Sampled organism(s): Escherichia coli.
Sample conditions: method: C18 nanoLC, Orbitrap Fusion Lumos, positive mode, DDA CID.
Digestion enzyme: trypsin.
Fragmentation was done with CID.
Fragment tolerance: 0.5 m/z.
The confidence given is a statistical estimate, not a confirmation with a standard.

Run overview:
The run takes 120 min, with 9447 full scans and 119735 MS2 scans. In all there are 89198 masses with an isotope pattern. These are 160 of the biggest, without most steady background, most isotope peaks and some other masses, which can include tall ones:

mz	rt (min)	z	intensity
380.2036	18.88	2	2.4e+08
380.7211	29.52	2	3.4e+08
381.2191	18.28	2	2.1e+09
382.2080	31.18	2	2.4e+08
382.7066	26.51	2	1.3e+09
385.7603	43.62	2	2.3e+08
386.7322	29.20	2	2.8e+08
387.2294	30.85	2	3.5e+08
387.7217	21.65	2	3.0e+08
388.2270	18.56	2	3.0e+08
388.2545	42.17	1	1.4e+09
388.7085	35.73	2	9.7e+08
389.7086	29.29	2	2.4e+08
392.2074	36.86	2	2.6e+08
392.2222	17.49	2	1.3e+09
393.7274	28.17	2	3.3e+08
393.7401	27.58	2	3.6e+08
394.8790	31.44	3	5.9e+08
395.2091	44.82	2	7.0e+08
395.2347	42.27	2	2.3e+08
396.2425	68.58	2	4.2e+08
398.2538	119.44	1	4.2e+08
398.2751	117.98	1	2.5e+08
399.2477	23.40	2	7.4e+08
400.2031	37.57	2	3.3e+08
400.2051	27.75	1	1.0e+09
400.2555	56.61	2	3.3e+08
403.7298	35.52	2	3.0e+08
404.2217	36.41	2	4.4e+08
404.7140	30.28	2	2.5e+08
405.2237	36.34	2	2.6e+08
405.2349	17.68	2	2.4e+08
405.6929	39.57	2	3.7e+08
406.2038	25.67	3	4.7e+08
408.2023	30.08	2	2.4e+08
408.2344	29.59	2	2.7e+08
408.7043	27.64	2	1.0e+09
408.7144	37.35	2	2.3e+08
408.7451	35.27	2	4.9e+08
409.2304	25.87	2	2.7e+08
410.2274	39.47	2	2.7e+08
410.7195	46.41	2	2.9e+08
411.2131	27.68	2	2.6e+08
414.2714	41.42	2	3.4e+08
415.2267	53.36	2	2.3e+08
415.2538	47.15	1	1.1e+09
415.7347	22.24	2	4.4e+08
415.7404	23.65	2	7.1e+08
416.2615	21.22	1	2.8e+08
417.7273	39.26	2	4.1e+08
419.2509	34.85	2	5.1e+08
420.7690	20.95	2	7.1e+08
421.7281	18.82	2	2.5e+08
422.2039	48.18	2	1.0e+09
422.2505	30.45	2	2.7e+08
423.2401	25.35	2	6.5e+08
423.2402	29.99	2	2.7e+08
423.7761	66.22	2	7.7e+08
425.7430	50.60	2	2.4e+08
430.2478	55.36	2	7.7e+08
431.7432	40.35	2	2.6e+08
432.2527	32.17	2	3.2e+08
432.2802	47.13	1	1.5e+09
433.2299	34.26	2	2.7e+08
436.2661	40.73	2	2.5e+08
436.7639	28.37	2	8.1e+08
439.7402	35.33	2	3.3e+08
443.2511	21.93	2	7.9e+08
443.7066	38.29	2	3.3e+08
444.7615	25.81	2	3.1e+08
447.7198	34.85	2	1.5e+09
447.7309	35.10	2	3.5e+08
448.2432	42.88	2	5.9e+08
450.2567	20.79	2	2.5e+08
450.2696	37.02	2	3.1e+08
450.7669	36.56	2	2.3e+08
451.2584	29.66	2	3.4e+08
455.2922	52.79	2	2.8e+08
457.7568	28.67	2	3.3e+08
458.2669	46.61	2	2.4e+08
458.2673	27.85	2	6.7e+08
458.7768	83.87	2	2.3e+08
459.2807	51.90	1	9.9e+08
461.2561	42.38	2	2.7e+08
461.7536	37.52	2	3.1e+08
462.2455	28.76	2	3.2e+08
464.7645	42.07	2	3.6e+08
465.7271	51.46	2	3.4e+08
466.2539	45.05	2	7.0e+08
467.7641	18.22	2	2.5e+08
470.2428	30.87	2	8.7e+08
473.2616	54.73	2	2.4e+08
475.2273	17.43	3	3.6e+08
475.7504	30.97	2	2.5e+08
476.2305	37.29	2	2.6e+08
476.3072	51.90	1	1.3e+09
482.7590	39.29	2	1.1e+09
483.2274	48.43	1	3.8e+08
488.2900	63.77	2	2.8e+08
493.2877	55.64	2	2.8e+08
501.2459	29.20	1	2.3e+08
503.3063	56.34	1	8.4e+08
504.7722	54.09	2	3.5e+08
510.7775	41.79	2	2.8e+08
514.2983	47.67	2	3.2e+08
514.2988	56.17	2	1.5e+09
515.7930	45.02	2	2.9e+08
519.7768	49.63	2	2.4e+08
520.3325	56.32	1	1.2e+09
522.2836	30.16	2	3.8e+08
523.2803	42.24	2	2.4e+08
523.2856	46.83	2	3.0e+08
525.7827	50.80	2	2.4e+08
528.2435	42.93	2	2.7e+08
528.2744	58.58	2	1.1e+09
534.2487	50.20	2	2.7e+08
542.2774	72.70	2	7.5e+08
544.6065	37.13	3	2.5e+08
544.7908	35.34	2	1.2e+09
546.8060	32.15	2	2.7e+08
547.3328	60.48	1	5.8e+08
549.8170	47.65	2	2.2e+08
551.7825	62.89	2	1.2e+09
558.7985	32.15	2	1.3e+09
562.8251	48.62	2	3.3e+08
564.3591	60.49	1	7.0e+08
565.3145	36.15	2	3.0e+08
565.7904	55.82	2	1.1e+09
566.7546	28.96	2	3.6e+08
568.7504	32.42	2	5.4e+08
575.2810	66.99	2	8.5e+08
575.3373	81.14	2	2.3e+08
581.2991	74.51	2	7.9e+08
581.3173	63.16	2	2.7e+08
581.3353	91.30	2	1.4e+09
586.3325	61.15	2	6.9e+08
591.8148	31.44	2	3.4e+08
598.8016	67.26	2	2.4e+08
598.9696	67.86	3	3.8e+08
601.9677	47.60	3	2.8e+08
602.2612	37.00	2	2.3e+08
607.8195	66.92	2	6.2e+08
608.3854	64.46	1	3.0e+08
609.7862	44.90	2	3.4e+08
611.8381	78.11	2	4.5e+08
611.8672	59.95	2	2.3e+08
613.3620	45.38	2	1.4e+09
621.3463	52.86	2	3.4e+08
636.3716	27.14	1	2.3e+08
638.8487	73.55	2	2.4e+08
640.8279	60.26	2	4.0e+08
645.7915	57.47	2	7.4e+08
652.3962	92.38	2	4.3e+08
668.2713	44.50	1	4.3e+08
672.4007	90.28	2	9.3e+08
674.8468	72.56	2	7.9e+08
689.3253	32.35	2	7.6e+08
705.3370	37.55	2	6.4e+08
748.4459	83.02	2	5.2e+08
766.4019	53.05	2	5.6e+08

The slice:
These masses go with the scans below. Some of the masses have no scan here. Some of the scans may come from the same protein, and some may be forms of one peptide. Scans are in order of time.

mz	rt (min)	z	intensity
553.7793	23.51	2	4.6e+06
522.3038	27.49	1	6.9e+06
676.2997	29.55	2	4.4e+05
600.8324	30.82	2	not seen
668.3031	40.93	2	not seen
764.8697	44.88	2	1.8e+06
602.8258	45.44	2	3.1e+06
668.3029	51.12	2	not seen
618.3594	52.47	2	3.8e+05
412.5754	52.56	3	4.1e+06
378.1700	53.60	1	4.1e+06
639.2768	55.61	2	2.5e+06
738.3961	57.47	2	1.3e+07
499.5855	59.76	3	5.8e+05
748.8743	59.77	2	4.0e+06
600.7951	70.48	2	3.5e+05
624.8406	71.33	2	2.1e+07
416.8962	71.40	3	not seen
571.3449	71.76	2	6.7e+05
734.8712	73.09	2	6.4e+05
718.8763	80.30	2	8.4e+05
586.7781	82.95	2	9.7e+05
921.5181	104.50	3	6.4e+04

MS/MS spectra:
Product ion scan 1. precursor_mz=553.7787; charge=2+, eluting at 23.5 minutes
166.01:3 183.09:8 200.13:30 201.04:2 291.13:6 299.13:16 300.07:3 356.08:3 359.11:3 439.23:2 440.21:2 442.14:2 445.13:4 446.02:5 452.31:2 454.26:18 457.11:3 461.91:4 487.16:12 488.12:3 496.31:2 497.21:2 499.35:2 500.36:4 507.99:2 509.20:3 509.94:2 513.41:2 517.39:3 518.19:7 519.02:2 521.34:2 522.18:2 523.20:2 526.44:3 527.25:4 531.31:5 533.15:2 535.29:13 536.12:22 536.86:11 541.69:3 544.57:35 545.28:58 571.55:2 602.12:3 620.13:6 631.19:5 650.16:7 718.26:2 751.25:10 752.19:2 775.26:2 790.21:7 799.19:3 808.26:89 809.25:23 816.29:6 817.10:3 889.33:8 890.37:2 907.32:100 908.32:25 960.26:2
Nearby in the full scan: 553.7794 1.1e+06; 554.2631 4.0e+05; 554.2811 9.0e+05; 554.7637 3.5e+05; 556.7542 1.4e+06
Peak annotations: y3 +GSK 291.13 | y5 +PV 487.16 | y6 +M(+31.99) 650.16 | y7 +T 751.25 | y8 +G 808.26 | y9 +V 907.32 | y9^2 454.26 | y10^2 +Q 518.19 | b2 +AQ 200.13 | b3 +V 299.13 | b4 +G 356.08 | b5 +T 457.11 | b6 +M(+31.99) 620.13 | b8 +PV 816.29 | b10 +GS 960.26 | y8-18 790.21 | y9-18 889.33 | b2-17 183.09 | b6-18 602.12 | b8-17 799.19 | precursor-18^2 544.57 | y5+i 488.12 | y7+i 752.19 | y8+i 809.25 | b8+i 817.10 | y9+i 908.32
Proposed peptide: AQVGTM(+31.99)PVGSK, probability 0.90

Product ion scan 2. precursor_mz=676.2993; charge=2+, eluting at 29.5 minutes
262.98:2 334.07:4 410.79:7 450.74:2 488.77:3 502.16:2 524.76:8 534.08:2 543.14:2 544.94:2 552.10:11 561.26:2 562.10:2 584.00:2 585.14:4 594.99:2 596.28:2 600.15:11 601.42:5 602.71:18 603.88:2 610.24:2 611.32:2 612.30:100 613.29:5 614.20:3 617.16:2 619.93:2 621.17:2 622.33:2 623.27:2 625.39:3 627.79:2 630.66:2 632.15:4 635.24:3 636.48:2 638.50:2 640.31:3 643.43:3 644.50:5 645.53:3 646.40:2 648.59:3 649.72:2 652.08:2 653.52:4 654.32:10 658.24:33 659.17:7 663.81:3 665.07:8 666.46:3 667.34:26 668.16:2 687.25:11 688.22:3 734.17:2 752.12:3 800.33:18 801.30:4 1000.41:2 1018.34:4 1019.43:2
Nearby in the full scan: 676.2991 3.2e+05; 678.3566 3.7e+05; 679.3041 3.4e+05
Peak annotations: y5 543.14 | y6 +G 600.15 | y7 +S 687.25 | y8 +L 800.33 | y9 +W(+31.99) 1018.34 | y11^2 +DA 602.71 | b2 +M(+15.99)D 262.98 | b3 +A 334.07 | b4 +W(+31.99) 552.10 | b5 +L 665.07 | b6 +S 752.12 | y9-18 1000.41 | b4-18 534.08 | b6-18 734.17 | precursor-18^2 667.34 | y7+i 688.22 | y8+i 801.30 | y9+i 1019.43
Proposed peptide: M(+15.99)DAW(+31.99)LSGPNANK, probability 0.90

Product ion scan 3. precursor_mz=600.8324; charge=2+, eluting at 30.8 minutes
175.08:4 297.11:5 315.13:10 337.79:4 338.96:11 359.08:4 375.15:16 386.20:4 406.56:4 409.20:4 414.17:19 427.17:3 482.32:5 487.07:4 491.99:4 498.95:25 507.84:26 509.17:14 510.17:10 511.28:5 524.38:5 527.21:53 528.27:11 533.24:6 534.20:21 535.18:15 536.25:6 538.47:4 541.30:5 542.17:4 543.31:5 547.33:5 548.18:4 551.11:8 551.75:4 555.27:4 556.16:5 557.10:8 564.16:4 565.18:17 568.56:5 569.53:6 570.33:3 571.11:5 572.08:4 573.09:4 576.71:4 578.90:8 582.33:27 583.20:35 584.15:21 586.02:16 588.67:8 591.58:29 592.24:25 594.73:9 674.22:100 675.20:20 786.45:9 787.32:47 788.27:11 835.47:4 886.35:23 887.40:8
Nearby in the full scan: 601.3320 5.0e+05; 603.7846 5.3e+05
Peak annotations: y7 674.22 | y8 +L 787.32 | y9 +V 886.35 | y10^2 +Q 507.84 | b3 +VSQ 315.13 | b4 +V 414.17 | b5 +L 527.21 | y4-17 359.08 | b3-18 297.11 | b5-18 509.17 | a4 386.20 | precursor-18^2 591.58 | b5+i 528.27 | y7+i 675.20 | y8+i 788.27 | y9+i 887.40
Proposed peptide: VSQVLPNSSAAK, probability 0.85

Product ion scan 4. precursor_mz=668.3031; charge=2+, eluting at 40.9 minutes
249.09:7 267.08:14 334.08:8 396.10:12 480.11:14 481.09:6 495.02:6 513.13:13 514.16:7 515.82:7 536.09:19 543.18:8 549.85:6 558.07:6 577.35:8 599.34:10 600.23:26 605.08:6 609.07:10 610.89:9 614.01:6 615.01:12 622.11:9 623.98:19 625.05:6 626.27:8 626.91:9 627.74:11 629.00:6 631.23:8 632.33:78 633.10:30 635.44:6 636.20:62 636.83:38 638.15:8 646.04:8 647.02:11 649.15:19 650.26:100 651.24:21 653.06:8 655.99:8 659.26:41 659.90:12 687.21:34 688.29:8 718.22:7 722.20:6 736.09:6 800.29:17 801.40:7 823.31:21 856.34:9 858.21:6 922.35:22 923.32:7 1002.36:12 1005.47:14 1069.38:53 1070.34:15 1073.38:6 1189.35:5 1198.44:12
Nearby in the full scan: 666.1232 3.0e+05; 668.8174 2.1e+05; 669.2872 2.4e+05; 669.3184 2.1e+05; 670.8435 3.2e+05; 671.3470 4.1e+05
Compared with scan 2, the neutral mass is about 15.99 Da lighter. The peaks in common include that scan's b3, y5, y6, y7 and y8. Shifted by that mass: that scan's b4 to 536.09, b5 to 649.15, b6 to 736.09, y9 to 1002.36.
Peak annotations: y5 543.18 | y6 +G 600.23 | y7 +S 687.21 | y8 +L 800.29 | y9 +W(+15.99) 1002.36 | y10 +A 1073.38 | b3 +M(+15.99)DA 334.08 | b4 +W(+15.99) 536.09 | b5 +L 649.15 | b6 +S 736.09 | b11 1189.35 | b5-18 631.23 | b6-18 718.22 | precursor-18^2 659.26 | y7+i 688.29 | y8+i 801.40
Proposed peptide: M(+15.99)DAW(+15.99)LSGPNANK, probability 0.90

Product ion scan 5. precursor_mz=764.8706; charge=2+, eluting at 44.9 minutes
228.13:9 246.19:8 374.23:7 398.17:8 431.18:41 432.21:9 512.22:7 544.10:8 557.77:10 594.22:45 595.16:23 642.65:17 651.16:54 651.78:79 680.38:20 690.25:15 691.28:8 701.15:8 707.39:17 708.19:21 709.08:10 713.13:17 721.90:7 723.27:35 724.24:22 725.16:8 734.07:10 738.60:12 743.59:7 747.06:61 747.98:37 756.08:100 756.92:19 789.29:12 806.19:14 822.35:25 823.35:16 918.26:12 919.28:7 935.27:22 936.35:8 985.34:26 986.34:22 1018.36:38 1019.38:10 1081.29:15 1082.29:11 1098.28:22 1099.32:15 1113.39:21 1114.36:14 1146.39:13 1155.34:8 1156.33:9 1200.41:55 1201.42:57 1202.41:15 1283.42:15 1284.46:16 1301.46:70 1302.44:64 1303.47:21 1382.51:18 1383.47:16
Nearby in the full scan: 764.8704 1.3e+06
Peak annotations: y2 +VK 246.19 | y3 +Q 374.23 | y4 +G 431.18 | y5 +Y 594.22 | y6 +E 723.27 | y7 +V 822.35 | y8 +M(+31.99) 985.34 | y9 +Q 1113.39 | y10 +S 1200.41 | y11 +T 1301.46 | y11^2 651.78 | y12^2 +L 708.19 | b5 544.10 | b7 +M(+31.99)V 806.19 | b8 +E 935.27 | b9 +Y 1098.28 | b10 +G 1155.34 | b11 +Q 1283.42 | b12 +V 1382.51 | y11-17 1284.46 | b4-18 398.17 | b6-17 690.25 | b7-17 789.29 | b8-17 918.26 | b9-17 1081.29 | b2 or y2-18 228.13 | precursor-18^2 756.08 | y4+i 432.21 | y5+i 595.16 | b6-17+i 691.28 | y6+i 724.24 | y7+i 823.35 | b8-17+i 919.28 | b8+i 936.35 | b9-17+i 1082.29 | b9+i 1099.32 | y9+i 1114.36 | y11+i 1302.44 | b12+i 1383.47
Proposed peptide: NLTSQM(+31.99)VEYGQVK, probability 0.90

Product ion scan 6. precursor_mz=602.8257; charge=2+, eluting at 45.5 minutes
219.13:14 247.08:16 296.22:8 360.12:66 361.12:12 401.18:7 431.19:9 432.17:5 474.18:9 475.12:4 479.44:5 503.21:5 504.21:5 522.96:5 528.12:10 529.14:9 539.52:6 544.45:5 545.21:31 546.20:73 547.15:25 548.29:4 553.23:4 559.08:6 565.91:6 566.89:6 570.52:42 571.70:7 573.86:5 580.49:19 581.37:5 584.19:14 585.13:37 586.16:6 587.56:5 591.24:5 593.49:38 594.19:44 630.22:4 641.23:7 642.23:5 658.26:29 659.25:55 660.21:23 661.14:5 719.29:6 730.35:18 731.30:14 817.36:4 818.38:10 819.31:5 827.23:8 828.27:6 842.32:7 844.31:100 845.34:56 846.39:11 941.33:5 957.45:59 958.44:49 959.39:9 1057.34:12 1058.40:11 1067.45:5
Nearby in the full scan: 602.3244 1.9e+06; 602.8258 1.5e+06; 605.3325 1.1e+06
Peak annotations: y3 +NVK 360.12 | y5 +AN 545.21 | y7 +LW 844.31 | y10 +AAA 1057.34 | b2 +FA 219.13 | b4 +AA 361.12 | b9 959.39 | y5-17 528.12 | b8-18 827.23 | b9-18 941.33 | a8 817.36 | y4 or b5 474.18 | y6 or b7 731.30 | precursor-18^2 594.19
Proposed peptide: FAAALWANNVK, probability 0.90; FAAAWLANNVK, probability 0.05

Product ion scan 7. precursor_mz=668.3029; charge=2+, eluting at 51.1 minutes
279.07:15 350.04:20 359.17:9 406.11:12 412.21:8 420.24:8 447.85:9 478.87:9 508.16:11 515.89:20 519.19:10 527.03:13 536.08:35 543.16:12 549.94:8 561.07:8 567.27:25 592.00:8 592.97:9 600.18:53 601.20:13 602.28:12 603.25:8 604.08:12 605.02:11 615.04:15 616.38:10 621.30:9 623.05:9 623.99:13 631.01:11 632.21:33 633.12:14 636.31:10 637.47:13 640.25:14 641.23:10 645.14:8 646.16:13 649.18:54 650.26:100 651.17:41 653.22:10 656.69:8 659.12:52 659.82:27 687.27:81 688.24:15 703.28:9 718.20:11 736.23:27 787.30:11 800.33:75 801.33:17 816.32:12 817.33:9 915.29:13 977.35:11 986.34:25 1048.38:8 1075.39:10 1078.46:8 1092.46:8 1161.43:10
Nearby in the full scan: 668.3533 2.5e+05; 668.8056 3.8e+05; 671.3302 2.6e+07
Against scan 2, the neutral mass is about 15.99 Da lighter. Recurring here: that scan's y5, y6, y7 and y8. Shifted by that mass: scan 2's b4 to 536.08, b5 to 649.18, b6 to 736.23.
Peak annotations: y5 543.16 | y6 +G 600.18 | y7 +S 687.27 | y8 +L 800.33 | b2 +M(+31.99)D 279.07 | b3 +A 350.04 | b4 +W 536.08 | b5 +L 649.18 | b6 +S 736.23 | b10 1075.39 | b6-18 718.20 | a4 508.16 | a11 1161.43 | y9 or b9-18 986.34 | precursor-18^2 659.12 | y6+i 601.20 | y7+i 688.24 | y8+i 801.33
Proposed peptide: M(+31.99)DAWLSGPNANK, probability 0.85

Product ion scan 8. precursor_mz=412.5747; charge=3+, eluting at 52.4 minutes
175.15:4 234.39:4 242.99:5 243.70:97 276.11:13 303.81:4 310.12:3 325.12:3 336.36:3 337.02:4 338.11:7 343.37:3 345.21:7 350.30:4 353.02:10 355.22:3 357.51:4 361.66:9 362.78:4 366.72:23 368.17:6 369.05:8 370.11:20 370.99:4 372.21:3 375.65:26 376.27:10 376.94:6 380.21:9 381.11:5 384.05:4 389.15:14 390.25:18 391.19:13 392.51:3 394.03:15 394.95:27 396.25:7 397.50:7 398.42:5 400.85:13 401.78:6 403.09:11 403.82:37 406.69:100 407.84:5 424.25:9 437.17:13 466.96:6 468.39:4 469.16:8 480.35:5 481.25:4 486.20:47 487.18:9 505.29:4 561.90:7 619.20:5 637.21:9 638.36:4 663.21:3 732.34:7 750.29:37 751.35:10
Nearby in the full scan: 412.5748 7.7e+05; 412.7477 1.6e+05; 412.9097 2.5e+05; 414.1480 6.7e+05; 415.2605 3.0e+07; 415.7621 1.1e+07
Peak annotations: y1 +R 175.15 | y2 +T 276.11 | y3 +L 389.15 | y4 +P 486.20 | y4^2 243.70 | y7^2 +EGS 380.21 | y8^2 +L 437.17 | y9^2 +H 505.29 | y10^2 +I 561.90 | b6 663.21 | b7 +S 750.29 | b7^2 375.65 | b8^2 +P 424.25 | y4-17 469.16 | b7-18^2 366.72 | precursor-18^3 406.69 | y4+i 487.18 | b7+i 751.35
Proposed peptide: IIHLEGSPLTR, probability 0.99

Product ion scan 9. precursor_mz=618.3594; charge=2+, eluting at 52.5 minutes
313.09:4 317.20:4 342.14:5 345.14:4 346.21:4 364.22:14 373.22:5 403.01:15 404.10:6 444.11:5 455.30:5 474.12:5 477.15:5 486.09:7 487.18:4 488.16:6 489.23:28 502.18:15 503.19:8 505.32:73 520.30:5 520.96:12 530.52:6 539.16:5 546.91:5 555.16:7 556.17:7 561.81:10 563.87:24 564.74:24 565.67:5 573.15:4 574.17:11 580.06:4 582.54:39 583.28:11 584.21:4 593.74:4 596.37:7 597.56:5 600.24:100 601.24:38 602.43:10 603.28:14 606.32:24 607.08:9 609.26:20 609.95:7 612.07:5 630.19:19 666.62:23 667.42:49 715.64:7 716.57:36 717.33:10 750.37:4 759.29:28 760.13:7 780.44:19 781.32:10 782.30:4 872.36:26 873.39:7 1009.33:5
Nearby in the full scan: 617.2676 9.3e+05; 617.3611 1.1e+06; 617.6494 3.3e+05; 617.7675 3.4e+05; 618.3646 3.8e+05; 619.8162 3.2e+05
The same neutral mass as scan 8, at another charge and at about the same time. Recurring here: scan 8's b7, y4, y9^2 and y10^2.
Peak annotations: y4 486.09 | y5 +S 573.15 | y6 +G 630.19 | y7 +E 759.29 | y8 +L 872.36 | y9^2 +H 505.32 | y10^2 +I 561.81 | b3 +IIH 364.22 | b4 +L 477.15 | b5 +E 606.32 | b7 +GS 750.37 | y5-18 555.16 | y5-17 556.17 | b3-18 346.21 | precursor-18^2 609.26 | y7+i 760.13 | y8+i 873.39
Proposed peptide: IIHLEGSPLTR, probability 0.99

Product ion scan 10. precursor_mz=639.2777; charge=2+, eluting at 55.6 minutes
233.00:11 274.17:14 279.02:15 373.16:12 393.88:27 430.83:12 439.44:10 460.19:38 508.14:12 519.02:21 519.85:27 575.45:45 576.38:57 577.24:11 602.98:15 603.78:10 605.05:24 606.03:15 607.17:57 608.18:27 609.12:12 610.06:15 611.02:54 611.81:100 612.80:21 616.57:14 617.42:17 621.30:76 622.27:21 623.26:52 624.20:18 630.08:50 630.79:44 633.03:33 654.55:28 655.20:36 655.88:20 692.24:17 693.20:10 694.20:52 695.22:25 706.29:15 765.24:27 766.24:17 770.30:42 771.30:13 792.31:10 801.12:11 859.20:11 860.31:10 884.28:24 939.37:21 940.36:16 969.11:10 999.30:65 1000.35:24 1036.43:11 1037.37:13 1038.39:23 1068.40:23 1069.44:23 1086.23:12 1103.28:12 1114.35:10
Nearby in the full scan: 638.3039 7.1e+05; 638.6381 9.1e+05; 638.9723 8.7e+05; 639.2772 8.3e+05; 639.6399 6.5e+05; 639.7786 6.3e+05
Peak annotations: y2 +VR 274.17 | y3 +V 373.16 | y4 +S 460.19 | y5 +M(+31.99) 623.26 | y6 +F 770.30 | y7 +N 884.28 | y8 +D 999.30 | y9 +D 1114.35 | b2 +YD 279.02 | b4 +DN 508.14 | b5 +F 655.20 | b9 1103.28 | b6-17 801.12 | b9-17 1086.23 | precursor-18^2 630.08 | y5+i 624.20 | y6+i 771.30 | y8+i 1000.35
Proposed peptide: YDDNFM(+31.99)SVVR, probability 0.90

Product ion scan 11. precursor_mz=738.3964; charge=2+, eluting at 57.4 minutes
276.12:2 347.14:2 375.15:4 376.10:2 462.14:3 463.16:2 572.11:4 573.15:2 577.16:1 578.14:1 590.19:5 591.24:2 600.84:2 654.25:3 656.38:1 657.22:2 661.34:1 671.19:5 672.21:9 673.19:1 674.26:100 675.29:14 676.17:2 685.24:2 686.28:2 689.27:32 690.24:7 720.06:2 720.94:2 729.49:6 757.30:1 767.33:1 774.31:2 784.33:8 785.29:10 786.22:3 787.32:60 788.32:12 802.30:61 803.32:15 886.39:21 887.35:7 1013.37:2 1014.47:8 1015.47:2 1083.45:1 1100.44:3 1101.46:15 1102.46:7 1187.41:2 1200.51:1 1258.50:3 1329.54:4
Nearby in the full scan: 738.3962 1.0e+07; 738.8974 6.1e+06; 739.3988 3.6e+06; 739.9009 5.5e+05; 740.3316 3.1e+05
Against scan 3, this peptide measures about 275.13 Da heavier. The peaks in common include that scan's y7, y8 and y9. Moved by the same mass: scan 3's b3 to 590.19 (b6 here), b4 to 689.27 (b7 here), b5 to 802.30 (b8 here).
Peak annotations: y6 577.16 | y7 +P 674.26 | y8 +L 787.32 | y9 +V 886.39 | y10 +Q 1014.47 | y11 +S 1101.46 | y12^2 +V 600.84 | b4 375.15 | b5 +S 462.14 | b6 +Q 590.19 | b7 +V 689.27 | b8 +L 802.30 | b11 +PNS 1100.44 | b13 +SA 1258.50 | b14 +A 1329.54 | b6-18 572.11 | b7-18 671.19 | b7-17 672.21 | b8-18 784.33 | b8-17 785.29 | a8 774.31 | precursor-18^2 729.49 | b6+i 591.24 | b7-17+i 673.19 | y7+i 675.29 | b7+i 690.24 | b8-17+i 786.22 | y8+i 788.32 | b8+i 803.32 | y9+i 887.35 | y10+i 1015.47 | y11+i 1102.46
Proposed peptide: GAFVSQVLPNSSAAK, probability 0.99

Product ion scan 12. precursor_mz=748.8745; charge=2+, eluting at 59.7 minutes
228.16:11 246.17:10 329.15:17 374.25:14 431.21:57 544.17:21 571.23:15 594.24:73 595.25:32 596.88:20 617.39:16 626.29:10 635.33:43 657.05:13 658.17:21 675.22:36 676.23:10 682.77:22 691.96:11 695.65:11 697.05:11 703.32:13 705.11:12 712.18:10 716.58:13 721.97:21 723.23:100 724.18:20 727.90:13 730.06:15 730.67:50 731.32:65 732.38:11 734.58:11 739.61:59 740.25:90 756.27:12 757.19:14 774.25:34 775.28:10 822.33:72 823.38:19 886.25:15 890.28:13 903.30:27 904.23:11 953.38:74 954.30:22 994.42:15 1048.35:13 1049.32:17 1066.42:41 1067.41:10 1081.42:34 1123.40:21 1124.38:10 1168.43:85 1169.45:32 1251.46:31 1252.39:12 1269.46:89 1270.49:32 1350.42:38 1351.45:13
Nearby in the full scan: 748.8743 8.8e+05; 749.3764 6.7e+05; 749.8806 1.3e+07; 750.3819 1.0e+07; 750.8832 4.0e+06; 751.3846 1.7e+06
Relative to scan 5, this peptide measures about 31.99 Da lighter. The peaks in common include that scan's b5, y2, y3, y4, y5, y6 and y7. Shifted by that mass: scan 5's b7 to 774.25, b8 to 903.30, b9 to 1066.42, b10 to 1123.40, b11 to 1251.46.
Peak annotations: y2 +VK 246.17 | y3 +Q 374.25 | y4 +G 431.21 | y5 +Y 594.24 | y6 +E 723.23 | y7 +V 822.33 | y8 +M 953.38 | y9 +Q 1081.42 | y10 +S 1168.43 | y11 +T 1269.46 | y11^2 635.33 | y12^2 +L 691.96 | b3 +NLT 329.15 | b5 +SQ 544.17 | b6 +M 675.22 | b7 +V 774.25 | b8 +E 903.30 | b9 +Y 1066.42 | b10 +G 1123.40 | b11 +Q 1251.46 | b12 +V 1350.42 | b6-17 658.17 | b7-18 756.27 | b7-17 757.19 | b8-17 886.25 | b9-18 1048.35 | b9-17 1049.32 | b2 or y2-18 228.16 | precursor-18^2 740.25 | y5+i 595.25 | b6+i 676.23 | y6+i 724.18 | b7+i 775.28 | y7+i 823.38 | b8+i 904.23 | y8+i 954.30 | b9+i 1067.41 | b10+i 1124.38 | y10+i 1169.45 | b11+i 1252.39 | y11+i 1270.49 | b12+i 1351.45
Proposed peptide: NLTSQMVEYGQVK, probability 0.99

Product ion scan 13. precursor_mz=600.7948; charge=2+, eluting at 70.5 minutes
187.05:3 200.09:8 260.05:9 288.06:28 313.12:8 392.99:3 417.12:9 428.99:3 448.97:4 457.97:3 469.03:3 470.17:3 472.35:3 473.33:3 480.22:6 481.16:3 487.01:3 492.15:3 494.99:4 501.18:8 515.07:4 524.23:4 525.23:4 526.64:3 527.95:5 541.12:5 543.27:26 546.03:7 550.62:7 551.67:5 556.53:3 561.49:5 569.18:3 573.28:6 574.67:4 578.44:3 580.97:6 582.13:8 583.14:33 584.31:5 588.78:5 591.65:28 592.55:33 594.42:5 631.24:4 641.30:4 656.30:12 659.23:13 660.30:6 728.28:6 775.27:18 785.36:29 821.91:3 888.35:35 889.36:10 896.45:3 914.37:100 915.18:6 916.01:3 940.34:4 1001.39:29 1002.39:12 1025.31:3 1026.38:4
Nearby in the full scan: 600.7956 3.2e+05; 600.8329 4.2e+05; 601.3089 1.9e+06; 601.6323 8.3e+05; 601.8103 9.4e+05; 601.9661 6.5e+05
Peak annotations: y4 480.22 | y6 +FT 728.28 | y7 +C(+57.02) 888.35 | y8 +I 1001.39 | y8^2 501.18 | b2 +AQ 200.09 | b3 +I 313.12 | b9 1026.38 | precursor-18^2 591.65 | precursor-17^2 592.55 | y7+i 889.36 | y8+i 1002.39
Proposed peptide: AQIC(+57.02)FTSAFR, probability 0.99

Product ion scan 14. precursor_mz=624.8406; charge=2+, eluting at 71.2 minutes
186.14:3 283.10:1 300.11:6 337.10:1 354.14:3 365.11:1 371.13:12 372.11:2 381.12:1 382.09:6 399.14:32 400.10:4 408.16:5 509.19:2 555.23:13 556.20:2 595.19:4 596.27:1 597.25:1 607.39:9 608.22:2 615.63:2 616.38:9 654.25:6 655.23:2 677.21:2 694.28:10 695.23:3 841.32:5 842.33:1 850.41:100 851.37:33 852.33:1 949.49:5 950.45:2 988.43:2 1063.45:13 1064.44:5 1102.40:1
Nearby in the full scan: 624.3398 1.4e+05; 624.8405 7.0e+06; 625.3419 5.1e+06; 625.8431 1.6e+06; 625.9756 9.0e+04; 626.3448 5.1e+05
Peak annotations: y3 +FNK 408.16 | y4 +F 555.23 | y5 +V 654.25 | y7 +PV 850.41 | y8 +V 949.49 | y9 +N 1063.45 | b2 +GQ 186.14 | b3 +N 300.11 | b4 +V 399.14 | b6 +PV 595.19 | b7 +V 694.28 | b8 +F 841.32 | b9 +F 988.43 | b4-18 381.12 | b4-17 382.09 | a4 371.13 | precursor-18^2 615.63 | b4+i 400.10 | y4+i 556.20 | b6+i 596.27 | y5+i 655.23 | b7+i 695.23 | b8+i 842.33 | y7+i 851.37 | y8+i 950.45 | y9+i 1064.44
Proposed peptide: GQNVPVVFFNK, probability 0.99

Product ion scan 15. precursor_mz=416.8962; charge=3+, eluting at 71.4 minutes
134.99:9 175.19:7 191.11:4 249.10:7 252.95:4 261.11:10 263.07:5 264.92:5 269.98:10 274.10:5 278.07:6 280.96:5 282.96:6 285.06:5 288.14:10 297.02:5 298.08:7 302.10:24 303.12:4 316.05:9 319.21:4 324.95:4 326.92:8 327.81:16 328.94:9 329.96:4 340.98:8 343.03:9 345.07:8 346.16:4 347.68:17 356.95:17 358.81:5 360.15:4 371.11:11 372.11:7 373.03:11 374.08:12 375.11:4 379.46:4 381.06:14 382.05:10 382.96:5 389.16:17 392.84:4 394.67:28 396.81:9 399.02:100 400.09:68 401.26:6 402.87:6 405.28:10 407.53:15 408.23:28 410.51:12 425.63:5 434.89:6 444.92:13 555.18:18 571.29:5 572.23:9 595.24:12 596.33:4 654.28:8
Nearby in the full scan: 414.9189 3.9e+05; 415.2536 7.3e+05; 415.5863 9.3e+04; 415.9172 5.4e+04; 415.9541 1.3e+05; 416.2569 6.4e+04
The same neutral mass as scan 14, at another charge and at about the same time. The peaks in common include that scan's b4, b6, y3, y4 and y5.
Peak annotations: y2 +NK 261.11 | y3 +F 408.23 | y4 +F 555.18 | y5 +V 654.28 | y5^2 327.81 | y7^2 +PV 425.63 | b4 399.02 | b6 +PV 595.24 | b6^2 298.08 | b7^2 +V 347.68 | a4 371.11
Proposed peptide: GQNVPVVFFNK, probability 0.99

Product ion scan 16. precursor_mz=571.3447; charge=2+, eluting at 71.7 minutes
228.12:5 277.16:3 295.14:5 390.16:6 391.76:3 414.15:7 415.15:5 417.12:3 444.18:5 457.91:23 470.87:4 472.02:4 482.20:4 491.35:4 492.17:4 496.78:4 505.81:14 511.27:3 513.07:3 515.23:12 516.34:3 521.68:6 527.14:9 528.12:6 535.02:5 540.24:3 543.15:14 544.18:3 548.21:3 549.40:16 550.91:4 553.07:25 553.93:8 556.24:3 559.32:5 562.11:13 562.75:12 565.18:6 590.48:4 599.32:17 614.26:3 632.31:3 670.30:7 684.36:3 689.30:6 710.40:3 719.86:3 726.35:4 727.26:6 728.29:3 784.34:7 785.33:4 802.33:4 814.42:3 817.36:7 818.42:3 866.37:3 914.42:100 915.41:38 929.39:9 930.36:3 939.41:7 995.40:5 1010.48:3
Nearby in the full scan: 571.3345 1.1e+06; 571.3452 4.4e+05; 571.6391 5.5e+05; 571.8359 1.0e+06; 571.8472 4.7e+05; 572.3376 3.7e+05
Peak annotations: y6 599.32 | y8 +SK 814.42 | y9 +D 929.39 | b5 543.15 | b9 939.41 | b10 +A 1010.48 | b10^2 505.81 | a5 515.23 | precursor-18^2 562.11 | b5+i 544.18 | y9+i 930.36
Proposed peptide: VLDSKPSVLAL, probability 0.99

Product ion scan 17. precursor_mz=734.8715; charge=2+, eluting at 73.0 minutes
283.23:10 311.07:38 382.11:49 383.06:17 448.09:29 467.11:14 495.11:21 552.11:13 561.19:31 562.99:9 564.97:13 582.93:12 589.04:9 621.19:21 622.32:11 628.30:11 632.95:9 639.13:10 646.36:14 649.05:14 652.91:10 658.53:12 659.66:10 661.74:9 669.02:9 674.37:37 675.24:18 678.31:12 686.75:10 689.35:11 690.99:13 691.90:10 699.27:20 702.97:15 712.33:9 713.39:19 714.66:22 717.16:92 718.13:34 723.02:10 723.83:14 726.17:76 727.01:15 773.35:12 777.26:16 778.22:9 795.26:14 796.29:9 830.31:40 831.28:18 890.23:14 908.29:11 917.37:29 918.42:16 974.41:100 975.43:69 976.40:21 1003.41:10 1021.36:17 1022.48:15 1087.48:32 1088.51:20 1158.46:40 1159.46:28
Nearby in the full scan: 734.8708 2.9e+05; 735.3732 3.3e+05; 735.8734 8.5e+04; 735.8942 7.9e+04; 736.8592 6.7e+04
Peak annotations: y4 448.09 | y5 +I 561.19 | y6 +I 674.37 | y7 +V 773.35 | y8 +G 830.31 | y9 +S 917.37 | y10 +G 974.41 | y11 +L 1087.48 | y12 +A 1158.46 | b2 +FM(+31.99) 311.07 | b3 +A 382.11 | b4 +L 495.11 | b5 +G 552.11 | b6 +S 639.13 | b8 +GV 795.26 | b9 +I 908.29 | b10 +I 1021.36 | b6-18 621.19 | b8-18 777.26 | b10-18 1003.41 | a4 467.11 | precursor-18^2 726.17 | b3+i 383.06 | y6+i 675.24 | b8-18+i 778.22 | b8+i 796.29 | y8+i 831.28 | y9+i 918.42 | y10+i 975.43 | y11+i 1088.51 | y12+i 1159.46
Proposed peptide: FM(+31.99)ALGSGVIIDADK, probability 0.90

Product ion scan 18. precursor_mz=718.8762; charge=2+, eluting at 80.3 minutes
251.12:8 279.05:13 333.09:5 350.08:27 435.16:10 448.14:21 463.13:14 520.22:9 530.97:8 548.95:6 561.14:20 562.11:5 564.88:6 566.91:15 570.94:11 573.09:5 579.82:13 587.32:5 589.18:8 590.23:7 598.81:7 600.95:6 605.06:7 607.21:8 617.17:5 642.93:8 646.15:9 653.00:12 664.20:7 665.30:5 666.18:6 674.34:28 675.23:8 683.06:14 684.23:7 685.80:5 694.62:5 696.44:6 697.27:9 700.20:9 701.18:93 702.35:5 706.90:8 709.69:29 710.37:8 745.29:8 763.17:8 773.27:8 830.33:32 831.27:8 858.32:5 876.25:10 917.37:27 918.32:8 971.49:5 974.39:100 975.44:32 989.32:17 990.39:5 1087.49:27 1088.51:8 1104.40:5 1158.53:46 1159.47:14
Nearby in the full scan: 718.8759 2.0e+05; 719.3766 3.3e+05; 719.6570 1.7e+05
Compared with scan 17, this peptide measures about 31.99 Da lighter. The peaks in common include that scan's y5, y6, y7, y8, y9, y10, y11 and y12. Shifted by that mass: scan 17's b2 to 279.05, b3 to 350.08, b4 to 463.13, b5 to 520.22, b6 to 607.21.
Peak annotations: y3 +ADK 333.09 | y4 +D 448.14 | y5 +I 561.14 | y6 +I 674.34 | y7 +V 773.27 | y8 +G 830.33 | y9 +S 917.37 | y10 +G 974.39 | y11 +L 1087.49 | y12 +A 1158.53 | y12^2 579.82 | b2 +FM 279.05 | b3 +A 350.08 | b4 +L 463.13 | b5 +G 520.22 | b6 +S 607.21 | b7 +G 664.20 | b8 +V 763.17 | b9 +I 876.25 | b10 +I 989.32 | b11 +D 1104.40 | b6-18 589.18 | b7-18 646.15 | b8-18 745.29 | b9-18 858.32 | b10-18 971.49 | a2 251.12 | a4 435.16 | precursor-18^2 709.69 | y5+i 562.11 | y6+i 675.23 | y8+i 831.27 | y9+i 918.32 | y10+i 975.44 | b10+i 990.39 | y11+i 1088.51 | y12+i 1159.47
Proposed peptide: FMALGSGVIIDADK, probability 0.99

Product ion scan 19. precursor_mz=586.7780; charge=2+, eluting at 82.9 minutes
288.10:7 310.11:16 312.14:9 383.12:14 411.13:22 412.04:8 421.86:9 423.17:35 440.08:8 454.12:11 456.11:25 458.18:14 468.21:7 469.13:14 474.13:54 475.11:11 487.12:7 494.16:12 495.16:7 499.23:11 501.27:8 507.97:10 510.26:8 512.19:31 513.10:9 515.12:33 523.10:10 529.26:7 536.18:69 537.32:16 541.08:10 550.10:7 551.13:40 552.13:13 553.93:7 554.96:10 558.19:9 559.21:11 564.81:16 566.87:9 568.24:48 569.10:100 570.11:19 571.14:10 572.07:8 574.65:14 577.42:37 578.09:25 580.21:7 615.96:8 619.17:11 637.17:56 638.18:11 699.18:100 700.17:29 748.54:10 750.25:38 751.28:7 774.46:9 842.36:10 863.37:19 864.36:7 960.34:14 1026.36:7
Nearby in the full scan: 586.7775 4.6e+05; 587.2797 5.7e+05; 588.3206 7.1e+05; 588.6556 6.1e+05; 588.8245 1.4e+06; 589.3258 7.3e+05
Peak annotations: y2 +M(+31.99)Q 310.11 | y3 +L 423.17 | y4 +L 536.18 | y5 +Y 699.18 | b5 474.13 | b6 +Y 637.17 | b7 +L 750.25 | b8 +L 863.37 | b9 +M(+31.99) 1026.36 | b5-18 456.11 | b6-18 619.17 | precursor-18^2 577.42 | b5+i 475.11 | y4+i 537.32 | b6+i 638.18 | y5+i 700.17 | b7+i 751.28 | b8+i 864.36
Proposed peptide: GDSTIYLLM(+31.99)Q, probability 0.90

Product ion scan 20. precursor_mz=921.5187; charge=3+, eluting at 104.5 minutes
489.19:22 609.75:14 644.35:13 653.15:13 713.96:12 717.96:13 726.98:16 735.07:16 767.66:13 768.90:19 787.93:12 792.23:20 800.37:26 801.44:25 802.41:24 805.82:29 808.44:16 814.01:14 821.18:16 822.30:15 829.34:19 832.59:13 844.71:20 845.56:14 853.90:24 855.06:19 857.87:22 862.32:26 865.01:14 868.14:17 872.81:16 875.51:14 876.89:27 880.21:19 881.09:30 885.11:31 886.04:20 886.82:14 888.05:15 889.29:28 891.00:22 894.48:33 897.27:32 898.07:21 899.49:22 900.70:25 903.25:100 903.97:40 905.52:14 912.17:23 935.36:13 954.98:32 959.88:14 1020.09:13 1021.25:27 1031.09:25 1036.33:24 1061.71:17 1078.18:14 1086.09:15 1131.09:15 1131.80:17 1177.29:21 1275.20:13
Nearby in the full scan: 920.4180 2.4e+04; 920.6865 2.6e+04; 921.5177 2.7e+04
Peak annotations: -
Proposed peptide: no reliable match

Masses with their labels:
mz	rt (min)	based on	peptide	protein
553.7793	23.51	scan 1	AQVGTM(+31.99)PVGSK	degP
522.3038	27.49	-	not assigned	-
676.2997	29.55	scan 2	M(+15.99)DAW(+31.99)LSGPNANK	mglB
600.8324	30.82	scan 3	VSQVLPNSSAAK	degP
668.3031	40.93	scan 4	M(+15.99)DAW(+15.99)LSGPNANK	mglB
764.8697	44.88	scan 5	NLTSQM(+31.99)VEYGQVK	degP
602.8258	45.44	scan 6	FAAALWANNVK	yedE
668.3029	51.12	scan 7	M(+31.99)DAWLSGPNANK	mglB
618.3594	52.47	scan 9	IIHLEGSPLTR	yedE
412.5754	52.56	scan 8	IIHLEGSPLTR	yedE
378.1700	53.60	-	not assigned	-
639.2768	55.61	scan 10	YDDNFM(+31.99)SVVR	mglB
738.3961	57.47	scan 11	GAFVSQVLPNSSAAK	degP
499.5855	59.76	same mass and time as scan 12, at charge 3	NLTSQMVEYGQVK	degP
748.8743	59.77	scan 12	NLTSQMVEYGQVK	degP
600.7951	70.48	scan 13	AQIC(+57.02)FTSAFR	yedE
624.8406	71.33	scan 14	GQNVPVVFFNK	mglB
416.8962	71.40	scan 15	GQNVPVVFFNK	mglB
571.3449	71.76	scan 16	VLDSKPSVLAL	degP
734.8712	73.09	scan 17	FM(+31.99)ALGSGVIIDADK	degP
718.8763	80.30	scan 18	FMALGSGVIIDADK	degP
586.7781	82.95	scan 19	GDSTIYLLM(+31.99)Q	degP
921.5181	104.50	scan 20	not assigned	-

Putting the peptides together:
- Scans 1, 3, 5, 11, 12, 16, 17, 18 and 19: 7 peptides of Periplasmic serine endoprotease DegP (degP, P0C0V1). These scans cover residues 110-123, 275-287, 313-327, 352-362, 450-460 and 465-474 of its 474 residues.
- Scans 2, 4, 7, 10, 14 and 15: 3 peptides of D-galactose/methyl-galactoside binding periplasmic protein MglB (mglB, P0AEE5). These scans cover residues 35-44, 105-115 and 215-226 of its 332 residues.
- Scans 6, 8, 9 and 13: 3 peptides of Probable transporter YedE (yedE, P31064). These scans cover residues 68-78, 92-102 and 238-247 of its 401 residues.